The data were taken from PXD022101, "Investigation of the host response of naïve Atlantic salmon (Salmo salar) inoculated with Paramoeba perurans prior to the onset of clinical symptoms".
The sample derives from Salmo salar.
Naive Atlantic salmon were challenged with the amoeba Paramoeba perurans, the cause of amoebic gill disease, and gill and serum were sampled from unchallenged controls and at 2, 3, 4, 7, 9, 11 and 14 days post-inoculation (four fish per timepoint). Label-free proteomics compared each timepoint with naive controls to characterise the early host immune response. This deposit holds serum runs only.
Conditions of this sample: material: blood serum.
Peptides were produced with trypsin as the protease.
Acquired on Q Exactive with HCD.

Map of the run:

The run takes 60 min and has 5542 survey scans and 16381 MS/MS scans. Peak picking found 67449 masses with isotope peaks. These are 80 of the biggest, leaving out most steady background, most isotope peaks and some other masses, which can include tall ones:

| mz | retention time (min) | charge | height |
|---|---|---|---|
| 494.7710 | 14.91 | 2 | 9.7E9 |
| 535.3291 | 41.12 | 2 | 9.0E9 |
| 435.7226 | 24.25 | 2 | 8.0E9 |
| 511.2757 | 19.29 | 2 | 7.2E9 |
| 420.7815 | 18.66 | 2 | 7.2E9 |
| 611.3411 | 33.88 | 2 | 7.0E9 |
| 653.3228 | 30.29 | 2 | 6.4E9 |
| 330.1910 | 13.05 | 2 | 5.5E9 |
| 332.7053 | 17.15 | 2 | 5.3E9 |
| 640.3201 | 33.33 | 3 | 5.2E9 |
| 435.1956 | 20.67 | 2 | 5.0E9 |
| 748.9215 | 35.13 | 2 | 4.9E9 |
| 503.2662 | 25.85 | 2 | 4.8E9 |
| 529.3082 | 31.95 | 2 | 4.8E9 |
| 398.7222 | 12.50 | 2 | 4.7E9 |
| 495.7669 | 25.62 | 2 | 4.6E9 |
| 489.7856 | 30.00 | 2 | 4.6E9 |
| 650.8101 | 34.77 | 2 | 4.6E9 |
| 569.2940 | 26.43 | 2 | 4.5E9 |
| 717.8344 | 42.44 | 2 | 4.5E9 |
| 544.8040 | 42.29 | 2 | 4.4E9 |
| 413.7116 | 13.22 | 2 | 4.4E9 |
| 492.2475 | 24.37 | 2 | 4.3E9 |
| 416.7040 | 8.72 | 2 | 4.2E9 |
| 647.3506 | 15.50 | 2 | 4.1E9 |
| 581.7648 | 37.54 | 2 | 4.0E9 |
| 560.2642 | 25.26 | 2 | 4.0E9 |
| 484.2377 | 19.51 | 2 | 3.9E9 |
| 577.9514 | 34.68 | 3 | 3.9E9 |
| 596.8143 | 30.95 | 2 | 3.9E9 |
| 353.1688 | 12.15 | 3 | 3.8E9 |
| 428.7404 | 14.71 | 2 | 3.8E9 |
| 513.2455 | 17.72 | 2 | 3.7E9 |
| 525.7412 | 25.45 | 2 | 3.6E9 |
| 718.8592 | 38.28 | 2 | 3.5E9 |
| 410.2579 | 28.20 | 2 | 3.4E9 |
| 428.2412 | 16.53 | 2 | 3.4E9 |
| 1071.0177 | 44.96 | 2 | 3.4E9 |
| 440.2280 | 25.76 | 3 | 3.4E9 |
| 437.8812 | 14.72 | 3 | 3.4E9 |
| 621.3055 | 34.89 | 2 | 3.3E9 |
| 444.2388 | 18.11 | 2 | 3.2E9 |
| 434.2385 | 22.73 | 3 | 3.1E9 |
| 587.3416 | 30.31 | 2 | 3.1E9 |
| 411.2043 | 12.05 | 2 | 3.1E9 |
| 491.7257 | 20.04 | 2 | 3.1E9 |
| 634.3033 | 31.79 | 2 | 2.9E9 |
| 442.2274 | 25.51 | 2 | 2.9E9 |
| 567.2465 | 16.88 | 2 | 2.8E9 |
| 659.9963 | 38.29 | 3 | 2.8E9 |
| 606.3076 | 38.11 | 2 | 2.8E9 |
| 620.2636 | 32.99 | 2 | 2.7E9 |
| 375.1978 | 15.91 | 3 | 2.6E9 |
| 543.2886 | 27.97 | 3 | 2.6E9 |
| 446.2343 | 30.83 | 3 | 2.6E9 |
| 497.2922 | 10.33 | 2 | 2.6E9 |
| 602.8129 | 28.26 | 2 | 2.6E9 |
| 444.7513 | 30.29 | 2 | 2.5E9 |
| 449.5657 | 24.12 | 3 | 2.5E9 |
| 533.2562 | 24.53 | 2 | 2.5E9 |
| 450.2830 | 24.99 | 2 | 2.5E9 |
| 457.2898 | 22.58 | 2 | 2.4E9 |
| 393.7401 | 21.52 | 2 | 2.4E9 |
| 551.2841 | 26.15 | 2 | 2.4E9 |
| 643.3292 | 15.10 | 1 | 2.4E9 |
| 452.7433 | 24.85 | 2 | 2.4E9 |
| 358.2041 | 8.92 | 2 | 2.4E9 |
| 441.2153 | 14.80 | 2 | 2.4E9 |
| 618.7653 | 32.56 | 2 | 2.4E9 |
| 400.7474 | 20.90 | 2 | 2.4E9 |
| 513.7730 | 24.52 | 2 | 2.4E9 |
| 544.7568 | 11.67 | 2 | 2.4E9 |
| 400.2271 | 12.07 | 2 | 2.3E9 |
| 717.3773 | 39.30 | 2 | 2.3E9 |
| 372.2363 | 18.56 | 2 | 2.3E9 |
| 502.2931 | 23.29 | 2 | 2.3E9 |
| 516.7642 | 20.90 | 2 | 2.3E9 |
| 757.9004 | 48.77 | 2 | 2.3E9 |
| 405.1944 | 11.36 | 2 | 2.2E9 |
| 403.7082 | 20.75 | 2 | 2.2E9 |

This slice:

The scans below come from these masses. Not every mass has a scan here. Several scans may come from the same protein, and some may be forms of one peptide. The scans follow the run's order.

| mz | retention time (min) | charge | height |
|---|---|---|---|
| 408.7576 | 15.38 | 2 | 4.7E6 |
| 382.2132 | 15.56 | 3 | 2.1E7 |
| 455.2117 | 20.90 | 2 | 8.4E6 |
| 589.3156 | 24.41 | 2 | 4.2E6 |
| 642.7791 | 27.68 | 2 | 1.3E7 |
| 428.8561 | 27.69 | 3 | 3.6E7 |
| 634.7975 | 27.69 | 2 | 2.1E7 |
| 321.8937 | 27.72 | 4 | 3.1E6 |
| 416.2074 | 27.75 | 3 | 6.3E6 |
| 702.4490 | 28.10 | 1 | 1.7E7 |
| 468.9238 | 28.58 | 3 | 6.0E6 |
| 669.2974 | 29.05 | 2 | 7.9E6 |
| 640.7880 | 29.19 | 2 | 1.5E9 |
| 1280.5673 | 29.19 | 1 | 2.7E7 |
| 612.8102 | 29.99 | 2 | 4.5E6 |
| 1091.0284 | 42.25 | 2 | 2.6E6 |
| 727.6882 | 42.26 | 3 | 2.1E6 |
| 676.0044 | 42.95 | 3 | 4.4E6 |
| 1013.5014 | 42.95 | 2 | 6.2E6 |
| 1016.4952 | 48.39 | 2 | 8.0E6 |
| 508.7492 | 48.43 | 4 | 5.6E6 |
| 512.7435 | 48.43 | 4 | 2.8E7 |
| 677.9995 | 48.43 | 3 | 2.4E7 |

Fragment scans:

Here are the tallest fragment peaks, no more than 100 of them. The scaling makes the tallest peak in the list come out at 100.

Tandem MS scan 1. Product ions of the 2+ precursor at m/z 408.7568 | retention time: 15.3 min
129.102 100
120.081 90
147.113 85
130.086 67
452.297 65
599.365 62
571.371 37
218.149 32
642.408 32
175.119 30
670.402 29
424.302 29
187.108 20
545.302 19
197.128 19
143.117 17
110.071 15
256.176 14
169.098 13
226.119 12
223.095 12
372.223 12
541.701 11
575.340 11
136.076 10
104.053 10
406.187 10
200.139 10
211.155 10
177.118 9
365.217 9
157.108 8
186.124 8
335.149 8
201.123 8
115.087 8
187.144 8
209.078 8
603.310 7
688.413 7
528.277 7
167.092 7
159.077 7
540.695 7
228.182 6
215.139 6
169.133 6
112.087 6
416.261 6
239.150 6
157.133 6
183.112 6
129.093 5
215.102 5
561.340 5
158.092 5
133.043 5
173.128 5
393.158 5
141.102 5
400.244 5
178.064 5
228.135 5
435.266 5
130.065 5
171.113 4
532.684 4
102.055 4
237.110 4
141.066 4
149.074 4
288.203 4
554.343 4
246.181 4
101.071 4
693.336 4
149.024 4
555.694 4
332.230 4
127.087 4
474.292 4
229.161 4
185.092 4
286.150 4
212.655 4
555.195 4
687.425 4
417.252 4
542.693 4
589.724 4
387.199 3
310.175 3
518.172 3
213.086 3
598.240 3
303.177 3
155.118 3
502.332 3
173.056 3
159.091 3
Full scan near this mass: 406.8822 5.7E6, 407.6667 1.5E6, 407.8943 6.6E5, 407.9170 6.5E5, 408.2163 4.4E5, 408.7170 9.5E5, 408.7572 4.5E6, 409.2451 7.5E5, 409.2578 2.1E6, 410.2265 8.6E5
Peak labels: 147.11: y1 +K | 218.15: y2 +A | 365.22: y3 +F | 561.34: y5 +PV | 256.18: b2 +RV | 452.30: b4 +PV | 599.37: b5 +F | 670.40: b6 +A | 129.10: y1-H2O | 130.09: y1-NH3 | 200.14: y2-H2O | 201.12: y2-NH3 | 239.15: b2-NH3 | 435.27: b4-NH3 | 228.18: a2 | 424.30: a4 | 571.37: a5 | 642.41: a6 | 400.24: precursor-NH3 2+ | 112.09: immonium R-NH3 | 120.08: immonium F
Possible peptides:
1. RVPVFAK - 90%
From: Uncharacterized protein (LOC106570873, A0ABM3CXL7)

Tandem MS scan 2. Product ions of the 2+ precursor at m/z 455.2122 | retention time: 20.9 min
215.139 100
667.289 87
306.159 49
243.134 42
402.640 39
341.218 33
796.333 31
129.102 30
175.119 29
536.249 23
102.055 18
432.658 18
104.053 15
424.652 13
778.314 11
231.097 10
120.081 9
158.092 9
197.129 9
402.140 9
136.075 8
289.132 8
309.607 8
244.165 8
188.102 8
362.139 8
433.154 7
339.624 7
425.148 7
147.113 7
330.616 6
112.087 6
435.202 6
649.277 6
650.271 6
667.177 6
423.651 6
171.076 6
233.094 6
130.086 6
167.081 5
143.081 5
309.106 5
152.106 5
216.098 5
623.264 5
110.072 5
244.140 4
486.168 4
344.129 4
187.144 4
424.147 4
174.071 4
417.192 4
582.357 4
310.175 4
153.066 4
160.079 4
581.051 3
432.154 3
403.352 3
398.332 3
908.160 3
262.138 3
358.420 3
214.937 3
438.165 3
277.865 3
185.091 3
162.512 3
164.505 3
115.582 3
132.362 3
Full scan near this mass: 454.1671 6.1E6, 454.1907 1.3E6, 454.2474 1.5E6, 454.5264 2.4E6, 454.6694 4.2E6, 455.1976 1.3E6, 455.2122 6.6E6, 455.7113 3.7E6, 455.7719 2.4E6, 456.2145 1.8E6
Peak labels: 175.12: y1 +R | 306.16: y2 +M | 435.20: y3 +E | 536.25: y4 +T | 667.29: y5 +M | 796.33: y6 +E | 243.13: b2 +LE | 158.09: y1-NH3 | 289.13: y2-NH3 | 417.19: y3-H2O | 649.28: y5-H2O | 778.31: y6-H2O | 215.14: a2 | 231.10: internal TE | 233.09: internal MT | 344.13: internal EMT-H2O | 362.14: internal EMT | 102.06: immonium E | 104.05: immonium M | 112.09: immonium R-NH3
Possible peptides:
1. LEMTEMR - 99%
From: Vitamin K-dependent protein Z (prozb, A0A1S3MXU2)

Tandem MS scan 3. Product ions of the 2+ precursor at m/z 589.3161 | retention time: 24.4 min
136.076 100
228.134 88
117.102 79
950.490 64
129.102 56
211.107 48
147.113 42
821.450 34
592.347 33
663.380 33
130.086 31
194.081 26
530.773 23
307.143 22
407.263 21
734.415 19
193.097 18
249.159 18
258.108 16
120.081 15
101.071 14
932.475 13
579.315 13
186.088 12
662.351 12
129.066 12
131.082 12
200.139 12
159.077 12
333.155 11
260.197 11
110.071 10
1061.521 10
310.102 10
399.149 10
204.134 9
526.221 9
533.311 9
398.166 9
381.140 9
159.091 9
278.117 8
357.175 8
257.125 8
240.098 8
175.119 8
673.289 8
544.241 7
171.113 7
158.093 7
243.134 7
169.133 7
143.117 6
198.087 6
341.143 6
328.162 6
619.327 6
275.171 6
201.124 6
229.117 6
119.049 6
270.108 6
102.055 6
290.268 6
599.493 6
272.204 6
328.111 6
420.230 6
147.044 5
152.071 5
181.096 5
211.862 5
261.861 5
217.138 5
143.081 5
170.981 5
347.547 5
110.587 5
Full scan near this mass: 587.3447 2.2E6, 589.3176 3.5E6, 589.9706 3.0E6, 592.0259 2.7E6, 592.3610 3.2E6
Peak labels: 147.11: y1 +K | 260.20: y2 +L | 407.26: y3 +F | 592.35: y5 +GQ | 663.38: y6 +A | 734.42: y7 +A | 821.45: y8 +S | 950.49: y9 +E | 228.13: b2 +VQ | 357.18: b3 +E | 129.10: y1-H2O | 130.09: y1-NH3 | 932.48: y9-H2O | 1061.52: y10-NH3 | 530.77: y10-H2O 2+ | 211.11: b2-NH3 | 200.14: a2 | 129.07: internal AG | 131.08: internal SA-CO | 143.08: internal AA | 158.09: internal GQ-CO | 159.08: internal SA | 186.09: internal GQ | 240.10: internal QE-H2O | 257.13: internal AGQ | 258.11: internal QE | 328.16: internal AAGQ | 333.16: internal GQF | 101.07: immonium Q | 102.06: immonium E | 120.08: immonium F
Possible peptides:
1. VQESAAGQFLK - 99%
From: Uncharacterized protein (LOC106570873, A0ABM3CXL7)

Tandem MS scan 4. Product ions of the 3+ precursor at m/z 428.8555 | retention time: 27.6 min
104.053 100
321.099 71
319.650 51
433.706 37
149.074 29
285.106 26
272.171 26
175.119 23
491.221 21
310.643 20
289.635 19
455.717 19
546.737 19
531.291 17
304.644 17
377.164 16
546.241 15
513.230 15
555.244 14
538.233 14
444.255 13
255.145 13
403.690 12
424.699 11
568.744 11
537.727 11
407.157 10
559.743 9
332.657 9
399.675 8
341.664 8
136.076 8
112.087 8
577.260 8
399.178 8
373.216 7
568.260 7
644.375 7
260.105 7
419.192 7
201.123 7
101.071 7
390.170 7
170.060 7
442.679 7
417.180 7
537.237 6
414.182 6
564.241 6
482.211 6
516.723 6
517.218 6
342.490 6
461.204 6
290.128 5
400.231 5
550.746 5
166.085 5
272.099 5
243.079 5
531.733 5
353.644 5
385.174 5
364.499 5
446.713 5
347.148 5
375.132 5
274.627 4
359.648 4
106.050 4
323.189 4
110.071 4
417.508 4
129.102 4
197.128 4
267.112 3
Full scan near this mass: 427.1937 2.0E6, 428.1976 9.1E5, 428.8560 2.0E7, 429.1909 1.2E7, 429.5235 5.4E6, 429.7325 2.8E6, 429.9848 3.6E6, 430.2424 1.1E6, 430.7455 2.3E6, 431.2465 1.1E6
Peak labels: 175.12: y1 +R | 272.17: y2 +P | 373.22: y3 +T | 444.26: y4 +A | 531.29: y5 +S | 644.38: y6 +L | 399.18: y7 2+ +D(+37.95) | 455.72: y8 2+ +I | 513.23: y9 2+ +D | 342.49: y9 3+ | 577.26: y10 2+ +Q | 385.17: y10 3+ | 260.11: b2 +MQ | 375.13: b3 +D | 255.15: y2-NH3 | 390.17: y7-H2O 2+ | 446.71: y8-H2O 2+ | 568.26: y10-H2O 2+ | 568.74: y10-NH3 2+ | 243.08: b2-NH3 | 101.07: immonium Q | 104.05: immonium M | 112.09: immonium R-NH3
Possible peptides:
1. MQDIDLSATPR with a calcium ion in place of two protons (+37.947 Da) (unlocalised) - 90%
From: Hemopexin (hpxb, A0A1S3MVQ2)

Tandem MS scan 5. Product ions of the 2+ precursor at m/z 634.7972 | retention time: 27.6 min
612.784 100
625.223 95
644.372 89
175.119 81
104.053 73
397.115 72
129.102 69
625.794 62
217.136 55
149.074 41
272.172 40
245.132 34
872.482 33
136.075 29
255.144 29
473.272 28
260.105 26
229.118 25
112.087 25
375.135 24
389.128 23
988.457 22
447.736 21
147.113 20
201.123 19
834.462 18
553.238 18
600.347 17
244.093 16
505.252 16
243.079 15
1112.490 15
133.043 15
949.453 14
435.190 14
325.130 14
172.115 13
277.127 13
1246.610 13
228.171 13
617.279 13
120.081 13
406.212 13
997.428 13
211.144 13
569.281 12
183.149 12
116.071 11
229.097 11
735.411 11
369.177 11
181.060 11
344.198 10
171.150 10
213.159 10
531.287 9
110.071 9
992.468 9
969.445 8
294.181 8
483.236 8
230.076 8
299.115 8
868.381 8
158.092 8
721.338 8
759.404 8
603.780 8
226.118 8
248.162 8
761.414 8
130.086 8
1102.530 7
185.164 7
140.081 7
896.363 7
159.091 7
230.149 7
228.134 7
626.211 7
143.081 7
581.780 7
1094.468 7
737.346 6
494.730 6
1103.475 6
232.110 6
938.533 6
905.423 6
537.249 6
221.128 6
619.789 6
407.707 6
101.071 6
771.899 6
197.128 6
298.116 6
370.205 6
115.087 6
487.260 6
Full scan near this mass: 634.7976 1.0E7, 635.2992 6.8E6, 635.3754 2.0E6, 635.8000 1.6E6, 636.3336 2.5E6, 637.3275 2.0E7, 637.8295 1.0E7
Against scan 4, this peptide measures about 15.96 Da lighter. The peaks in common include scan 4's b2, y1, y2, y5 and y6. Shifted by that mass, divided by the ion's charge: that scan's y9 2+ to 505.25, y10 2+ to 569.28.
Peak labels: 175.12: y1 +R | 272.17: y2 +P | 531.29: y5 +SAT | 644.37: y6 +L | 759.40: y7 +D | 872.48: y8 +I | 505.25: y9 2+ +D(+21.98) | 569.28: y10 2+ +Q | 260.11: b2 +MQ | 397.12: b3 +D(+21.98) | 625.22: b5 +ID | 896.36: b8 +LSA | 997.43: b9 +T | 1094.47: b10 +P | 158.09: y1-NH3 | 255.14: y2-NH3 | 992.47: y9-NH3 | 243.08: b2-NH3 | 232.11: a2 | 868.38: a8 | 625.79: precursor-H2O 2+ | 101.07: immonium Q | 104.05: immonium M | 112.09: immonium R-NH3
Possible peptides:
1. MQDIDLSATPR plus a sodium ion in place of a proton (+21.982 Da), site not determined - 90%
From: Hemopexin (hpxb, A0A1S3MVQ2)

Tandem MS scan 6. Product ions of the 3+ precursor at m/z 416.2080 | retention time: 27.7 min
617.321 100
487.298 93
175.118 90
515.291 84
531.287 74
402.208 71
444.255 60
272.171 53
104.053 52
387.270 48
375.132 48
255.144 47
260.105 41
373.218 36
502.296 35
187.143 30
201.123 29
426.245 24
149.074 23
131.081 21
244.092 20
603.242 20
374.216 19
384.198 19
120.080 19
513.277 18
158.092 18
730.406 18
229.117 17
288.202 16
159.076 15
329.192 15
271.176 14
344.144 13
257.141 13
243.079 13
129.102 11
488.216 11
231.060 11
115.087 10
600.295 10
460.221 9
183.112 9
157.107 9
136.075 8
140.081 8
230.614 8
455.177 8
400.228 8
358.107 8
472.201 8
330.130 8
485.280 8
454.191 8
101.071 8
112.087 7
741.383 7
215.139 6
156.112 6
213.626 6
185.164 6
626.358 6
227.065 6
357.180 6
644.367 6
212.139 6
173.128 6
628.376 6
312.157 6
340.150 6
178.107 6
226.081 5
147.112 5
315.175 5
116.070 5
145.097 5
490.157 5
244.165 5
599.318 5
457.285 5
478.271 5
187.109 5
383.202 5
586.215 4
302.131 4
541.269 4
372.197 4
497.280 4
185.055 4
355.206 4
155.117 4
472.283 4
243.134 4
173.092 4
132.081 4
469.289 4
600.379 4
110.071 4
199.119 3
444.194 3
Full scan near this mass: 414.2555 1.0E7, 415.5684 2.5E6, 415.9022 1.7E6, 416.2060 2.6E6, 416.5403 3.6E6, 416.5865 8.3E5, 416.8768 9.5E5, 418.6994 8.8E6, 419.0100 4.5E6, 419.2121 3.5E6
Relative to scan 5, this peptide measures about 21.98 Da lighter. Shared peaks include scan 5's b2, y1, y2, y5 and y6. Moved by the same mass: that scan's b3 to 375.13, b5 to 603.24.
Peak labels: 175.12: y1 +R | 272.17: y2 +P | 373.22: y3 +T | 444.26: y4 +A | 531.29: y5 +S | 644.37: y6 +L | 260.11: b2 +MQ | 375.13: b3 +D | 488.22: b4 +I | 603.24: b5 +D | 157.11: y1-H2O | 158.09: y1-NH3 | 255.14: y2-NH3 | 355.21: y3-H2O | 178.11: y3-H2O 2+ | 426.25: y4-H2O | 213.63: y4-H2O 2+ | 513.28: y5-H2O | 257.14: y5-H2O 2+ | 626.36: y6-H2O | 741.38: y7-H2O | 243.08: b2-NH3 | 358.11: b3-NH3 | 586.22: b5-NH3 | 460.22: a4 | 344.14: internal DID | 472.20: internal QDID | 101.07: immonium Q | 104.05: immonium M | 112.09: immonium R-NH3
Possible peptides:
1. MQDIDLSATPR - 99%
From: Hemopexin (hpxb, A0A1S3MVQ2)

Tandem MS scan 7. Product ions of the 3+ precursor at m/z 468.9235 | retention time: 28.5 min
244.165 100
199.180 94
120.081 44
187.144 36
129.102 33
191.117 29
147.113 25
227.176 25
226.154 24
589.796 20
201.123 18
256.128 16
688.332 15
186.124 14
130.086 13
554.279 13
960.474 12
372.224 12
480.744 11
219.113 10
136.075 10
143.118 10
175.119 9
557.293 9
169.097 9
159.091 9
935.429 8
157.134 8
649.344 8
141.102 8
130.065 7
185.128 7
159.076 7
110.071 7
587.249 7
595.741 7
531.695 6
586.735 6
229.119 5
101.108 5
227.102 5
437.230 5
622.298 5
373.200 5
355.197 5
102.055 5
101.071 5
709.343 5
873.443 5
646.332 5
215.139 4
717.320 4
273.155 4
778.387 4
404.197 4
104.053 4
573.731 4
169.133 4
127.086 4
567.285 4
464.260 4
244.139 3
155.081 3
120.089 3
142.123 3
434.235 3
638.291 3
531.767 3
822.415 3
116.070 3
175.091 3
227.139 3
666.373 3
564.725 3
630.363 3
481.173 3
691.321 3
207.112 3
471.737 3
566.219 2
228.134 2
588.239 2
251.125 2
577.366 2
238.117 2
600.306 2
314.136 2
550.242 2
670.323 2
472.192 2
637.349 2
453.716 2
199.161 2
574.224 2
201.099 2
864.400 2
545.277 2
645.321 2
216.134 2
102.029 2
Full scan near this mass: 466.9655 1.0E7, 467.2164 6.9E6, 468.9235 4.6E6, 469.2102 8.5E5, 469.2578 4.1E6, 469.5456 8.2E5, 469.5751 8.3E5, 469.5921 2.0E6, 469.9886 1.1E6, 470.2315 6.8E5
Peak labels: 147.11: y1 +K | 244.17: y2 +P | 557.29: y5 +SPE | 688.33: y6 +M | 873.44: y7 +K(+57.02) | 437.23: y7 2+ | 960.47: y8 +S | 480.74: y8 2+ | 554.28: y9 2+ +F | 589.80: y10 2+ +A | 646.33: y11 2+ +L | 227.18: b2 +LL | 129.10: y1-H2O | 130.09: y1-NH3 | 226.15: y2-H2O | 227.14: y2-NH3 | 355.20: y3-H2O | 670.32: y6-H2O | 471.74: y8-H2O 2+ | 545.28: y9-H2O 2+ | 199.18: a2 | 157.13: internal LA-CO | 185.13: internal LA | 191.12: internal AF-CO | 219.11: internal AF | 227.10: internal PE | 273.16: internal SK(+57.02) | 314.14: internal SPE | 404.20: internal SK(+57.02)M | 101.11: immonium K | 102.06: immonium E | 104.05: immonium M | 120.08: immonium F
Possible peptides:
1. LLAFSK(+57.02)MSPEPK - 75%
2. other - 25%
From: Hemopexin (hpxb, A0A1S3MVQ2), if the peptide is right

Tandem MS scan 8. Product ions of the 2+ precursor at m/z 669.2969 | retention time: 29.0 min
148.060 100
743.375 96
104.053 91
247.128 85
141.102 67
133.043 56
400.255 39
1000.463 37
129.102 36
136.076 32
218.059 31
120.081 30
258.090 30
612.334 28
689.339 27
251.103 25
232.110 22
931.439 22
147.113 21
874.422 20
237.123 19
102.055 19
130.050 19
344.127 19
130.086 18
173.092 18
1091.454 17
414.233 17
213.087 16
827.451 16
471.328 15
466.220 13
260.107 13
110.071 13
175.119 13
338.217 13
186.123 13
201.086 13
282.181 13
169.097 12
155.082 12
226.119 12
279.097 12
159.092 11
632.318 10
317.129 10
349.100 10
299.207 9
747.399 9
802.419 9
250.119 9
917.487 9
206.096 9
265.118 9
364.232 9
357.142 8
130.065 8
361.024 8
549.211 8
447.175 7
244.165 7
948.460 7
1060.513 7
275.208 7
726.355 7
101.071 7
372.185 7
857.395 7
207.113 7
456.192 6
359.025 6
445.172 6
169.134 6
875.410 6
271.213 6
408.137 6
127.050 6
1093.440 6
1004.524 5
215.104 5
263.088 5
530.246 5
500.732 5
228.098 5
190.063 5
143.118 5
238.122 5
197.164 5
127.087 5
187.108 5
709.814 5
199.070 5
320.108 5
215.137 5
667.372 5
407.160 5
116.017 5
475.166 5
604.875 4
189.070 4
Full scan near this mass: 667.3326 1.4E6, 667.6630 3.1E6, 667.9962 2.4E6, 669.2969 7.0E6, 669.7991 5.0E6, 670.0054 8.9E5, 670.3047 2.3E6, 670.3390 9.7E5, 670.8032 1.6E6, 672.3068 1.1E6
Peak labels: 148.06: y1 +E | 247.13: y2 +V | 407.16: y3 +C(+57.02) | 299.21: b2 +K(+57.02)I | 400.26: b3 +T | 612.33: b5 +PD | 743.38: b6 +M | 372.19: b6 2+ | 874.42: b7 +M | 931.44: b8 +G | 466.22: b8 2+ | 1091.45: b9 +C(+57.02) | 130.05: y1-H2O | 282.18: b2-NH3 | 726.36: b6-NH3 | 857.40: b7-NH3 | 271.21: a2 | 317.13: internal GC(+57.02)V | 320.11: internal MMG | 344.13: internal PDM | 349.10: internal MGC(+57.02) | 445.17: internal TPDM | 475.17: internal PDMM | 102.06: immonium E | 104.05: immonium M | 133.04: immonium C(cam)
Possible peptides:
1. K(+57.02)ITPDMMGC(+57.02)VE - 75%
2. (+57.02)-KITPDMMGC(+57.02)VE - 15%
From: Hemopexin (hpxb, A0A1S3MVQ2)

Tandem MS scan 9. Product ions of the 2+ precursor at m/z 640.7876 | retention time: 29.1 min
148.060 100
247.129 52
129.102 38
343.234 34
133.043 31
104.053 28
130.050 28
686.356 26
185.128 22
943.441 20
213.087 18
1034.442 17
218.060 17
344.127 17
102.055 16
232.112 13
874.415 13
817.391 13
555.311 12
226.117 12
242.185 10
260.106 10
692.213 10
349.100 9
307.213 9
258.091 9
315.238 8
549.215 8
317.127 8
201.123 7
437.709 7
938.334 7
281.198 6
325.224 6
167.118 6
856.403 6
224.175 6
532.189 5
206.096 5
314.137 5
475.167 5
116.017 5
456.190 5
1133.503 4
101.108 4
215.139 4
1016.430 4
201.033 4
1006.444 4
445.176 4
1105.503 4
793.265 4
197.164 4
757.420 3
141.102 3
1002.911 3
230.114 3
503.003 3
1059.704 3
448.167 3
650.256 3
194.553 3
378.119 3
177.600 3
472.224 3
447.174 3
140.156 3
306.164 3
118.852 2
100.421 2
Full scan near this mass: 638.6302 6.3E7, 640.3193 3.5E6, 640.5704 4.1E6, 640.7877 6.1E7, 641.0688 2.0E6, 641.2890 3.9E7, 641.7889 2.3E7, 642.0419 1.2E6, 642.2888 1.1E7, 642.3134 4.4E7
Peak labels: 148.06: y1 +E | 247.13: y2 +V | 938.33: y8 | 242.19: b2 +KI | 343.23: b3 +T | 555.31: b5 +PD | 686.36: b6 +M | 817.39: b7 +M | 874.42: b8 +G | 437.71: b8 2+ | 1034.44: b9 +C(+57.02) | 1133.50: b10 +V | 130.05: y1-H2O | 224.18: b2-H2O | 325.22: b3-H2O | 856.40: b8-H2O | 1016.43: b9-H2O | 101.11: a1 | 315.24: a3 | 1006.44: a9 | 213.09: internal PD | 215.14: internal IT | 218.06: internal GC(+57.02) | 232.11: internal C(+57.02)V-CO | 260.11: internal C(+57.02)V | 317.13: internal GC(+57.02)V | 344.13: internal PDM | 349.10: internal MGC(+57.02) | 445.18: internal TPDM | 448.17: internal MGC(+57.02)V | 475.17: internal PDMM | 532.19: internal PDMMG | 692.21: internal PDMMGC(+57.02) | 102.06: immonium E | 104.05: immonium M | 133.04: immonium C(cam)
Possible peptides:
1. KITPDMMGC(+57.02)VE - 99%
From: Hemopexin (hpxb, A0A1S3MVQ2)

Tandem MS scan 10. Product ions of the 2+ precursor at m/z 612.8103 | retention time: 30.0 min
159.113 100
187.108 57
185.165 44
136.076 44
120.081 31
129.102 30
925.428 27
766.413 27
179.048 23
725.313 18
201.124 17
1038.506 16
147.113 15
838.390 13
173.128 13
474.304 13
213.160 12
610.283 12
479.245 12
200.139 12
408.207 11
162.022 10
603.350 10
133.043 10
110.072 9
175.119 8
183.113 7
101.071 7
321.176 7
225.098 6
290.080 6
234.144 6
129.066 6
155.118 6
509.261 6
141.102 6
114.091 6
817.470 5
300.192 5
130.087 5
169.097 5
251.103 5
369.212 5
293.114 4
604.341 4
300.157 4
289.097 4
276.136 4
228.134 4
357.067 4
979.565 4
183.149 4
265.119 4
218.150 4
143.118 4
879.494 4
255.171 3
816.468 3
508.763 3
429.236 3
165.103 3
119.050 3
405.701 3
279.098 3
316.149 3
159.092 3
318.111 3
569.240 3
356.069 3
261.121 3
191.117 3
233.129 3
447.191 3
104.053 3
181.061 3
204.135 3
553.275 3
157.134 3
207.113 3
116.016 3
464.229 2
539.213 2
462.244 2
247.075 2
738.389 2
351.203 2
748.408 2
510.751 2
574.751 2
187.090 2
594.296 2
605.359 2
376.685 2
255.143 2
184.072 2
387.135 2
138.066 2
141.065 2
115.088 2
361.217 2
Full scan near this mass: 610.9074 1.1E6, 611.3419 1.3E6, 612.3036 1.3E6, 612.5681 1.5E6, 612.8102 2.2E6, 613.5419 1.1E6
Peak labels: 147.11: y1 +K | 234.14: y2 +S | 321.18: y3 +S | 408.21: y4 +S | 479.25: y5 +A | 610.28: y6 +M | 725.31: y7 +D | 838.39: y8 +I | 925.43: y9 +S | 1038.51: y10 +L | 187.11: b2 +SV | 300.19: b3 +L | 129.10: y1-H2O | 130.09: y1-NH3 | 510.75: y10-H2O 2+ | 169.10: b2-H2O | 369.21: b4-H2O | 159.11: a2 | 316.15: internal SID | 318.11: internal DMA | 429.24: internal LSID | 447.19: internal SIDM | 104.05: immonium M
Possible peptides:
1. SVLSIDMASSSK - 99%
From: Uncharacterized protein (LOC106570873, A0ABM3CXL7)

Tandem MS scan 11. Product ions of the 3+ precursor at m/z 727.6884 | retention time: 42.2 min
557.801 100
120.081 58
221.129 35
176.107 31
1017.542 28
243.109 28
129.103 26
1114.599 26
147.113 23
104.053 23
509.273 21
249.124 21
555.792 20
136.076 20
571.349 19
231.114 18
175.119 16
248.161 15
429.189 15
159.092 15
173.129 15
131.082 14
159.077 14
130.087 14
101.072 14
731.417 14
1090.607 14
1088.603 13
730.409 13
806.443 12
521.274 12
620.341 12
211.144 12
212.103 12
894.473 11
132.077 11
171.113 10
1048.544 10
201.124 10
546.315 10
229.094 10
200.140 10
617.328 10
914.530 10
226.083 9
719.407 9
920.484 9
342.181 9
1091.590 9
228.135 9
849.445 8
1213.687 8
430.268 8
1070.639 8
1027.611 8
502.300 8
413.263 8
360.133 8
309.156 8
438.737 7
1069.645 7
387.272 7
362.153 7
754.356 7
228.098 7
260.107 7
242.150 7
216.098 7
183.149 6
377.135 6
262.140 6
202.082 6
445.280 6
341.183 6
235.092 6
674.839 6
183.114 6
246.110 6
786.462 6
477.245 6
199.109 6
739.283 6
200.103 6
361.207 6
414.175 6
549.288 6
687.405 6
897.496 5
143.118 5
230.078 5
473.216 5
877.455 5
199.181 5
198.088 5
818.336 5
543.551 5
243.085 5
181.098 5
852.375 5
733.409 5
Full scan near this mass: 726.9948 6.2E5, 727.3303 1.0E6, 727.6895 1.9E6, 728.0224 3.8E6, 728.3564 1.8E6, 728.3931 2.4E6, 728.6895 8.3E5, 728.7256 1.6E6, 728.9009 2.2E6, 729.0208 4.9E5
Peak labels: 147.11: y1 +K | 248.16: y2 +T | 521.27: y4 +C(+57.02)L | 620.34: y5 +V | 719.41: y6 +V | 806.44: y7 +S | 920.48: y8 +N | 1017.54: y9 +P | 509.27: y9 2+ | 1114.60: y10 +P | 557.80: y10 2+ | 249.12: b2 +FT | 739.28: b6 | 852.38: b7 +L | 129.10: y1-H2O | 130.09: y1-NH3 | 549.29: y10-NH3 2+ | 231.11: b2-H2O | 362.15: b3-H2O | 221.13: a2 | 309.16: internal PPN | 360.13: internal MNN | 473.22: internal MNNL | 104.05: immonium M | 120.08: immonium F
Possible peptides:
1. FTMMNNLNTPPNSVVC(+57.02)LTK - 99%
From: Complement C1q-like protein 2 isoform X1 (LOC106601034, A0A1S3R8C1)

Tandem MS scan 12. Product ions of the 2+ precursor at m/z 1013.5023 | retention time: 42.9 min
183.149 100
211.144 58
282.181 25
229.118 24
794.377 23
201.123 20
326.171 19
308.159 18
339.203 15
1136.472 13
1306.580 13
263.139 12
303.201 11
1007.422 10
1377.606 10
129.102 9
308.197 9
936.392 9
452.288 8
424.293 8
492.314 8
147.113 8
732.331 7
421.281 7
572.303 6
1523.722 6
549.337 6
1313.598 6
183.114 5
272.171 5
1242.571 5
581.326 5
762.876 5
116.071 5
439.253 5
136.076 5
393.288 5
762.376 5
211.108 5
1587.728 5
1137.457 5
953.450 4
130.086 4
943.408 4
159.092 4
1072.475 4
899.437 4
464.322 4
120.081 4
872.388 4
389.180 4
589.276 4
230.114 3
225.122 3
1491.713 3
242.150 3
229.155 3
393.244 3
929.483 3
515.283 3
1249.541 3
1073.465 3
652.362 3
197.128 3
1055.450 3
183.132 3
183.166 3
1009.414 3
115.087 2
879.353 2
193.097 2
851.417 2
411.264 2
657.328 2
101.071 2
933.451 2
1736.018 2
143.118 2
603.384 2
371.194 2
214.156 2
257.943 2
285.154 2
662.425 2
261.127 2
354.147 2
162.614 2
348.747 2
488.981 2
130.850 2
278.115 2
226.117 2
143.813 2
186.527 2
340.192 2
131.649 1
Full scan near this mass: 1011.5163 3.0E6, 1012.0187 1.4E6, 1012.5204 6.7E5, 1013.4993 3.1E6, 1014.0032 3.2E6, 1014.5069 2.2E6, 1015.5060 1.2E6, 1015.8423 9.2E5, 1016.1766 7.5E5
Peak labels: 147.11: y1 +K | 303.20: y3 +GV | 515.28: y5 +PD | 572.30: y6 +G | 732.33: y7 +C(+57.02) | 879.35: y8 +M(+15.99) | 936.39: y9 +G | 1007.42: y10 +A | 1136.47: y11 +E | 1249.54: y12 +I | 1306.58: y13 +G | 1377.61: y14 +A | 1587.73: y16 +PI | 794.38: y16 2+ | 899.44: y18 2+ +PL | 229.12: b2 +EV | 326.17: b3 +P | 439.25: b4 +L | 129.10: y1-H2O | 130.09: y1-NH3 | 229.16: y2-NH3 | 872.39: y9-CH4SO | 1072.48: y11-CH4SO | 1242.57: y13-CH4SO | 762.38: y16-CH4SO 2+ | 211.11: b2-H2O | 308.16: b3-H2O | 201.12: a2 | 242.15: internal IAG | 282.18: internal PIA | 308.20: internal PLP | 339.20: internal PIAG | 371.19: internal AGIE | 421.28: internal PLPI | 452.29: internal PIAGI | 492.31: internal PLPIA | 549.34: internal PLPIAG | 581.33: internal PIAGIE | 762.88: y16-CH4SO 2+ M+1
Possible peptides:
1. EVPLPIAGIEAGM(+15.99)C(+57.02)GPDGVK - 99%
From: Hemopexin (hpxb, A0A1S3MVQ2)

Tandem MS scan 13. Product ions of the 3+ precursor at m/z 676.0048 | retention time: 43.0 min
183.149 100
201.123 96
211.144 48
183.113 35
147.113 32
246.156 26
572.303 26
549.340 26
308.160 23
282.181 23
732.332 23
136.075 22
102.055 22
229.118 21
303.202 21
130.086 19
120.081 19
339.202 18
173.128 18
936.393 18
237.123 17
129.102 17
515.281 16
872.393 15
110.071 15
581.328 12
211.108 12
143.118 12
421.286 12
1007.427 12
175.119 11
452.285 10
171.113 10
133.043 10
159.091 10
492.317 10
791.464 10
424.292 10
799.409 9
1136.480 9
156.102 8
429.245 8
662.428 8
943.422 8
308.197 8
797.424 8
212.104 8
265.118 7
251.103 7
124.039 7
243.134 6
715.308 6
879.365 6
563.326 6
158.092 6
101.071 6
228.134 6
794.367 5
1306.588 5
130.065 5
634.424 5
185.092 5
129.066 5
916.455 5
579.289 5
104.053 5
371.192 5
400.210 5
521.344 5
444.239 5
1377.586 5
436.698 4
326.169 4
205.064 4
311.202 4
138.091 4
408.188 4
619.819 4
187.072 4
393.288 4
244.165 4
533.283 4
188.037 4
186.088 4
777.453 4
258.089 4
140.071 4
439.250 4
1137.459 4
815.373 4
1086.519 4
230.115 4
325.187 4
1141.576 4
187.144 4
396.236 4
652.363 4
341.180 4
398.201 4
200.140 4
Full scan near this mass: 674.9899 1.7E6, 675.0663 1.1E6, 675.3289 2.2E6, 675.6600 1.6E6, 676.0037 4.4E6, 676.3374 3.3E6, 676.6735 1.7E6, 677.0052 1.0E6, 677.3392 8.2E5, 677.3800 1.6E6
The same neutral mass as scan 12, in a different charge state and at about the same time. The peaks in common include scan 12's y6, y7, y8, y9, y10, y11, y13 and y16 2+.
Peak labels: 147.11: y1 +K | 303.20: y3 +GV | 515.28: y5 +PD | 572.30: y6 +G | 732.33: y7 +C(+57.02) | 879.37: y8 +M(+15.99) | 936.39: y9 +G | 1007.43: y10 +A | 1136.48: y11 +E | 1306.59: y13 +GI | 794.37: y16 2+ +PIA | 229.12: b2 +EV | 326.17: b3 +P | 439.25: b4 +L | 777.45: b8 | 129.10: y1-H2O | 130.09: y1-NH3 | 715.31: y7-NH3 | 815.37: y8-CH4SO | 872.39: y9-CH4SO | 211.11: b2-H2O | 308.16: b3-H2O | 102.06: a1 | 201.12: a2 | 282.18: internal PIA | 308.20: internal PLP | 339.20: internal PIAG | 371.19: internal AGIE | 452.29: internal PIAGI | 492.32: internal PLPIA | 549.34: internal PLPIAG | 581.33: internal PIAGIE | 104.05: immonium M | 133.04: immonium C(cam)
Possible peptides:
1. EVPLPIAGIEAGM(+15.99)C(+57.02)GPDGVK - 99%
From: Hemopexin (hpxb, A0A1S3MVQ2)

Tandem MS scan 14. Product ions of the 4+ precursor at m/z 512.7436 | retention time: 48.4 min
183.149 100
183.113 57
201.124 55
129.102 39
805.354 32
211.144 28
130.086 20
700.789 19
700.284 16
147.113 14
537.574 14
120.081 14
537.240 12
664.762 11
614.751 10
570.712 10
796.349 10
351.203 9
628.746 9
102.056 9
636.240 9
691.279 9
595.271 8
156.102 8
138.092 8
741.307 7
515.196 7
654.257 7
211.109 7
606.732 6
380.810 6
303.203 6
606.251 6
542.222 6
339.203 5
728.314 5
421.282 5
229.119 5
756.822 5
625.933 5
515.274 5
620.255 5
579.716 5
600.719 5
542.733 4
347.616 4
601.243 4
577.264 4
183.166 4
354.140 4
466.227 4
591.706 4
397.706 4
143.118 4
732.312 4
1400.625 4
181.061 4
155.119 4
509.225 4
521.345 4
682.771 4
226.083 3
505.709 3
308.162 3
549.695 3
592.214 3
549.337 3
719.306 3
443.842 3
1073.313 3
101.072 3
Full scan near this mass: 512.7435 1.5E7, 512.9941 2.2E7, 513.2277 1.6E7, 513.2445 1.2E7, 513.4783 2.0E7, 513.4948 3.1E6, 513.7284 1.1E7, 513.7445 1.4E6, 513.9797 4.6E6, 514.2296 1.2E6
Peak labels: 147.11: y1 +K | 303.20: y3 +GV | 515.20: y10 2+ | 579.72: y11 2+ +E | 664.76: y13 2+ +GI | 700.28: y14 2+ +A | 756.82: y15 2+ +I | 805.35: y16 2+ +P | 229.12: b2 +EV | 129.10: y1-H2O | 130.09: y1-NH3 | 570.71: y11-H2O 2+ | 691.28: y14-H2O 2+ | 796.35: y16-H2O 2+ | 211.11: b2-H2O | 308.16: b3-H2O | 102.06: a1 | 201.12: a2 | 339.20: internal PIAG | 421.28: internal PLPI | 549.34: internal PLPIAG | 700.79: y14 2+ M+1
Possible peptides:
1. EVPLPIAGIEAGMC(+57.02)GPDGVK with a calcium ion in place of two protons (+37.947 Da); the site is not settled - 40%
2. other - 60%
From: Hemopexin (hpxb, A0A1S3MVQ2), if the peptide is right

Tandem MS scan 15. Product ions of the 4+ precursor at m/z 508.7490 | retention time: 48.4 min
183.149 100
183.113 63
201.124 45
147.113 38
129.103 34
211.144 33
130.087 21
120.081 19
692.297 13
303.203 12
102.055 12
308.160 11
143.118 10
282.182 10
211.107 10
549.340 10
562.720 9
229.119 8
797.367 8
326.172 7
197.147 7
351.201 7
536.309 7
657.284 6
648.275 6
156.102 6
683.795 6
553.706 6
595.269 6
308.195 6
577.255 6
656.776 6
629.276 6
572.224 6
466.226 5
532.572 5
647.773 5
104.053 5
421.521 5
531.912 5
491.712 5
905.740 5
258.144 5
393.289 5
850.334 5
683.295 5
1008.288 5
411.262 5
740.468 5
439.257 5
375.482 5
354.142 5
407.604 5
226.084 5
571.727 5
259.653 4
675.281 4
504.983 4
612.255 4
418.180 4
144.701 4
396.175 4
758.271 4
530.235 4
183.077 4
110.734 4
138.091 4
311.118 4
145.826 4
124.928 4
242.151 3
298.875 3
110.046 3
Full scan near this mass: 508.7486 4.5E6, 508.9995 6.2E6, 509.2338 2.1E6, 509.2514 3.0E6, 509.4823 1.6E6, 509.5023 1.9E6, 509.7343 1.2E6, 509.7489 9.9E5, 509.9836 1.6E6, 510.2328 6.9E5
Relative to scan 13, the neutral mass is about 5.97 Da heavier. Recurring here: that scan's b2, b3, b4, y1 and y3. Shifted by that mass, divided by the ion's charge: that scan's y16 2+ to 797.37.
Peak labels: 147.11: y1 +K | 303.20: y3 +GV | 258.14: y5 2+ +PD | 571.73: y11 2+ | 656.78: y13 2+ +GI | 692.30: y14 2+ +A | 797.37: y16 2+ +PI | 229.12: b2 +EV | 326.17: b3 +P | 439.26: b4 +L | 536.31: b5 +P | 129.10: y1-H2O | 130.09: y1-NH3 | 562.72: y11-H2O 2+ | 647.77: y13-H2O 2+ | 648.28: y13-NH3 2+ | 683.30: y14-H2O 2+ | 683.80: y14-NH3 2+ | 211.11: b2-H2O | 308.16: b3-H2O | 102.06: a1 | 201.12: a2 | 411.26: a4 | 242.15: internal IAG | 282.18: internal PIA | 308.20: internal PLP | 549.34: internal PLPIAG | 104.05: immonium M | 572.22: y11 2+ M+1
Possible peptides:
1. EVPLPIAGIEAGMC(+57.02)GPDGVK + a sodium ion in place of a proton (+21.982 Da) (site open) - 90%
From: Hemopexin (hpxb, A0A1S3MVQ2)

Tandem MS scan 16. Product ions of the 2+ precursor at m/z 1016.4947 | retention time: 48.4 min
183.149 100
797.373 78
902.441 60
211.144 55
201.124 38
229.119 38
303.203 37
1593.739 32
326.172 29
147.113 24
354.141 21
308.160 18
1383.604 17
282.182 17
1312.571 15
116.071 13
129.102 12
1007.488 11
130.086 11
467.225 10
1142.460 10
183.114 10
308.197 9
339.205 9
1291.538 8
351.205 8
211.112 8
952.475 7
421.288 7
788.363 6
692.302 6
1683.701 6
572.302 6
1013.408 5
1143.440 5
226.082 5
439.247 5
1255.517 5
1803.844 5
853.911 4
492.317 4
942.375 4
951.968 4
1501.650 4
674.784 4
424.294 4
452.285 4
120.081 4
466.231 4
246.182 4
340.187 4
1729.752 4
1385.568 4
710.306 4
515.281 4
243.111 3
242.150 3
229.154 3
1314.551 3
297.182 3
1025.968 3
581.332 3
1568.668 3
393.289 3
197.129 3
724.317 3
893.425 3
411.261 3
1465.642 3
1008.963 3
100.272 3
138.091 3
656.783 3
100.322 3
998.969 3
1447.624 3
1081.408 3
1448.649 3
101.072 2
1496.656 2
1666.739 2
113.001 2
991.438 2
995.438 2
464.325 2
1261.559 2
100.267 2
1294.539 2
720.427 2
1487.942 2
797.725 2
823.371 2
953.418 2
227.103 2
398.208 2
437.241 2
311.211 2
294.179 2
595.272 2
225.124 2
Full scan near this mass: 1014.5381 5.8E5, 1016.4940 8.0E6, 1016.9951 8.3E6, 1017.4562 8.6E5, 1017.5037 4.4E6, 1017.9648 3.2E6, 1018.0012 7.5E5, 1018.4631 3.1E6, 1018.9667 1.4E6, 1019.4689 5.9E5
Same neutral mass as scan 15, in a different charge state and at about the same time. Recurring here: scan 15's b2, b3, b4, y1, y3, y13 2+, y14 2+ and y16 2+.
Peak labels: 147.11: y1 +K | 246.18: y2 +V | 303.20: y3 +G | 515.28: y5 +PD | 572.30: y6 +G | 991.44: y10 | 1142.46: y11 +E(+21.98) | 1312.57: y13 +GI | 656.78: y13 2+ | 1383.60: y14 +A | 692.30: y14 2+ | 1593.74: y16 +PI | 797.37: y16 2+ | 853.91: y17 2+ +L | 1803.84: y18 +P | 902.44: y18 2+ | 951.97: y19 2+ +V | 229.12: b2 +EV | 326.17: b3 +P | 439.25: b4 +L | 720.43: b7 +PIA | 129.10: y1-H2O | 130.09: y1-NH3 | 229.15: y2-NH3 | 1294.54: y13-H2O | 788.36: y16-H2O 2+ | 893.43: y18-H2O 2+ | 211.11: b2-H2O | 308.16: b3-H2O | 201.12: a2 | 411.26: a4 | 1007.49: precursor-H2O 2+ | 183.15: internal PL-CO | 197.13: internal VP | 211.14: internal PL | 242.15: internal IAG | 282.18: internal PIA | 308.20: internal PLP | 339.21: internal PIAG | 452.29: internal PIAGI | 492.32: internal PLPIA | 952.48: y19 2+ M+1
Possible peptides:
1. EVPLPIAGIEAGMC(+57.02)GPDGVK and a sodium ion in place of a proton (+21.982 Da), position not fixed by the fragments - 90%
From: Hemopexin (hpxb, A0A1S3MVQ2)

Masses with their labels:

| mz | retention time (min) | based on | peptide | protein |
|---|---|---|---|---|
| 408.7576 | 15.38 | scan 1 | RVPVFAK | Uncharacterized protein (A0ABM3CXL7) |
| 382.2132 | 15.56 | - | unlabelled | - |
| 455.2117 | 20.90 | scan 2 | LEMTEMR | prozb |
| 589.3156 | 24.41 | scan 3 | VQESAAGQFLK | Uncharacterized protein (A0ABM3CXL7) |
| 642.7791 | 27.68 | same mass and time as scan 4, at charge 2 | MQDIDLSATPR + a calcium ion in place of two protons (+37.947 Da) (site open) | hpxb |
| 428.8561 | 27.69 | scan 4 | MQDIDLSATPR + a calcium ion in place of two protons (+37.947 Da) (site open) | hpxb |
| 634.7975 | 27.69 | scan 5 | MQDIDLSATPR and a sodium ion in place of a proton (+21.982 Da), position not fixed by the fragments | hpxb |
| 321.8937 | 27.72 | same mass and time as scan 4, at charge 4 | MQDIDLSATPR plus a calcium ion in place of two protons (+37.947 Da), site not determined | hpxb |
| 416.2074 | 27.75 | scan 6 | MQDIDLSATPR | hpxb |
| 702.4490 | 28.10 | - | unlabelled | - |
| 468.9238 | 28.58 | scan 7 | LLAFSK(+57.02)MSPEPK (uncertain) | hpxb, if the peptide is right |
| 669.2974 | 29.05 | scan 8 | K(+57.02)ITPDMMGC(+57.02)VE (site uncertain) | hpxb |
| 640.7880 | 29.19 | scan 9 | KITPDMMGC(+57.02)VE | hpxb |
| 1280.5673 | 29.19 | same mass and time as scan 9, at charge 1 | KITPDMMGC(+57.02)VE | hpxb |
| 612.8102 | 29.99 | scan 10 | SVLSIDMASSSK | Uncharacterized protein (A0ABM3CXL7) |
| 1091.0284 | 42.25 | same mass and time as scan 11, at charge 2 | FTMMNNLNTPPNSVVC(+57.02)LTK | Complement C1q-like protein 2 isoform X1 (A0A1S3R8C1) |
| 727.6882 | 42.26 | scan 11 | FTMMNNLNTPPNSVVC(+57.02)LTK | Complement C1q-like protein 2 isoform X1 (A0A1S3R8C1) |
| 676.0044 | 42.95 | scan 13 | EVPLPIAGIEAGM(+15.99)C(+57.02)GPDGVK | hpxb |
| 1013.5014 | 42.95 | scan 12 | EVPLPIAGIEAGM(+15.99)C(+57.02)GPDGVK | hpxb |
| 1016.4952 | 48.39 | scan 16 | EVPLPIAGIEAGMC(+57.02)GPDGVK plus a sodium ion in place of a proton (+21.982 Da), site not determined | hpxb |
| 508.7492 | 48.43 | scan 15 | EVPLPIAGIEAGMC(+57.02)GPDGVK and a sodium ion in place of a proton (+21.982 Da), position not fixed by the fragments | hpxb |
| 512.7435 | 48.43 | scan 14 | EVPLPIAGIEAGMC(+57.02)GPDGVK plus a calcium ion in place of two protons (+37.947 Da), site not determined (only a guess) | hpxb, if the peptide is right |
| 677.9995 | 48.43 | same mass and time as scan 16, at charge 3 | EVPLPIAGIEAGMC(+57.02)GPDGVK + a sodium ion in place of a proton (+21.982 Da) (site open) | hpxb |

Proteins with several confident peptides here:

- Scans 1, 3 and 10: 3 peptides of Uncharacterized protein (LOC106570873, A0ABM3CXL7). These scans cover residues 480-490, 1392-1403 and 2479-2485 of its 2626 residues.
- Scans 4, 5, 6, 8, 9, 12, 13, 15 and 16: 3 peptides of Hemopexin (hpxb, A0A1S3MVQ2). These scans cover residues 369-379, 384-403 and 430-440 of its 440 residues. Scans 7 and 14 may belong here too.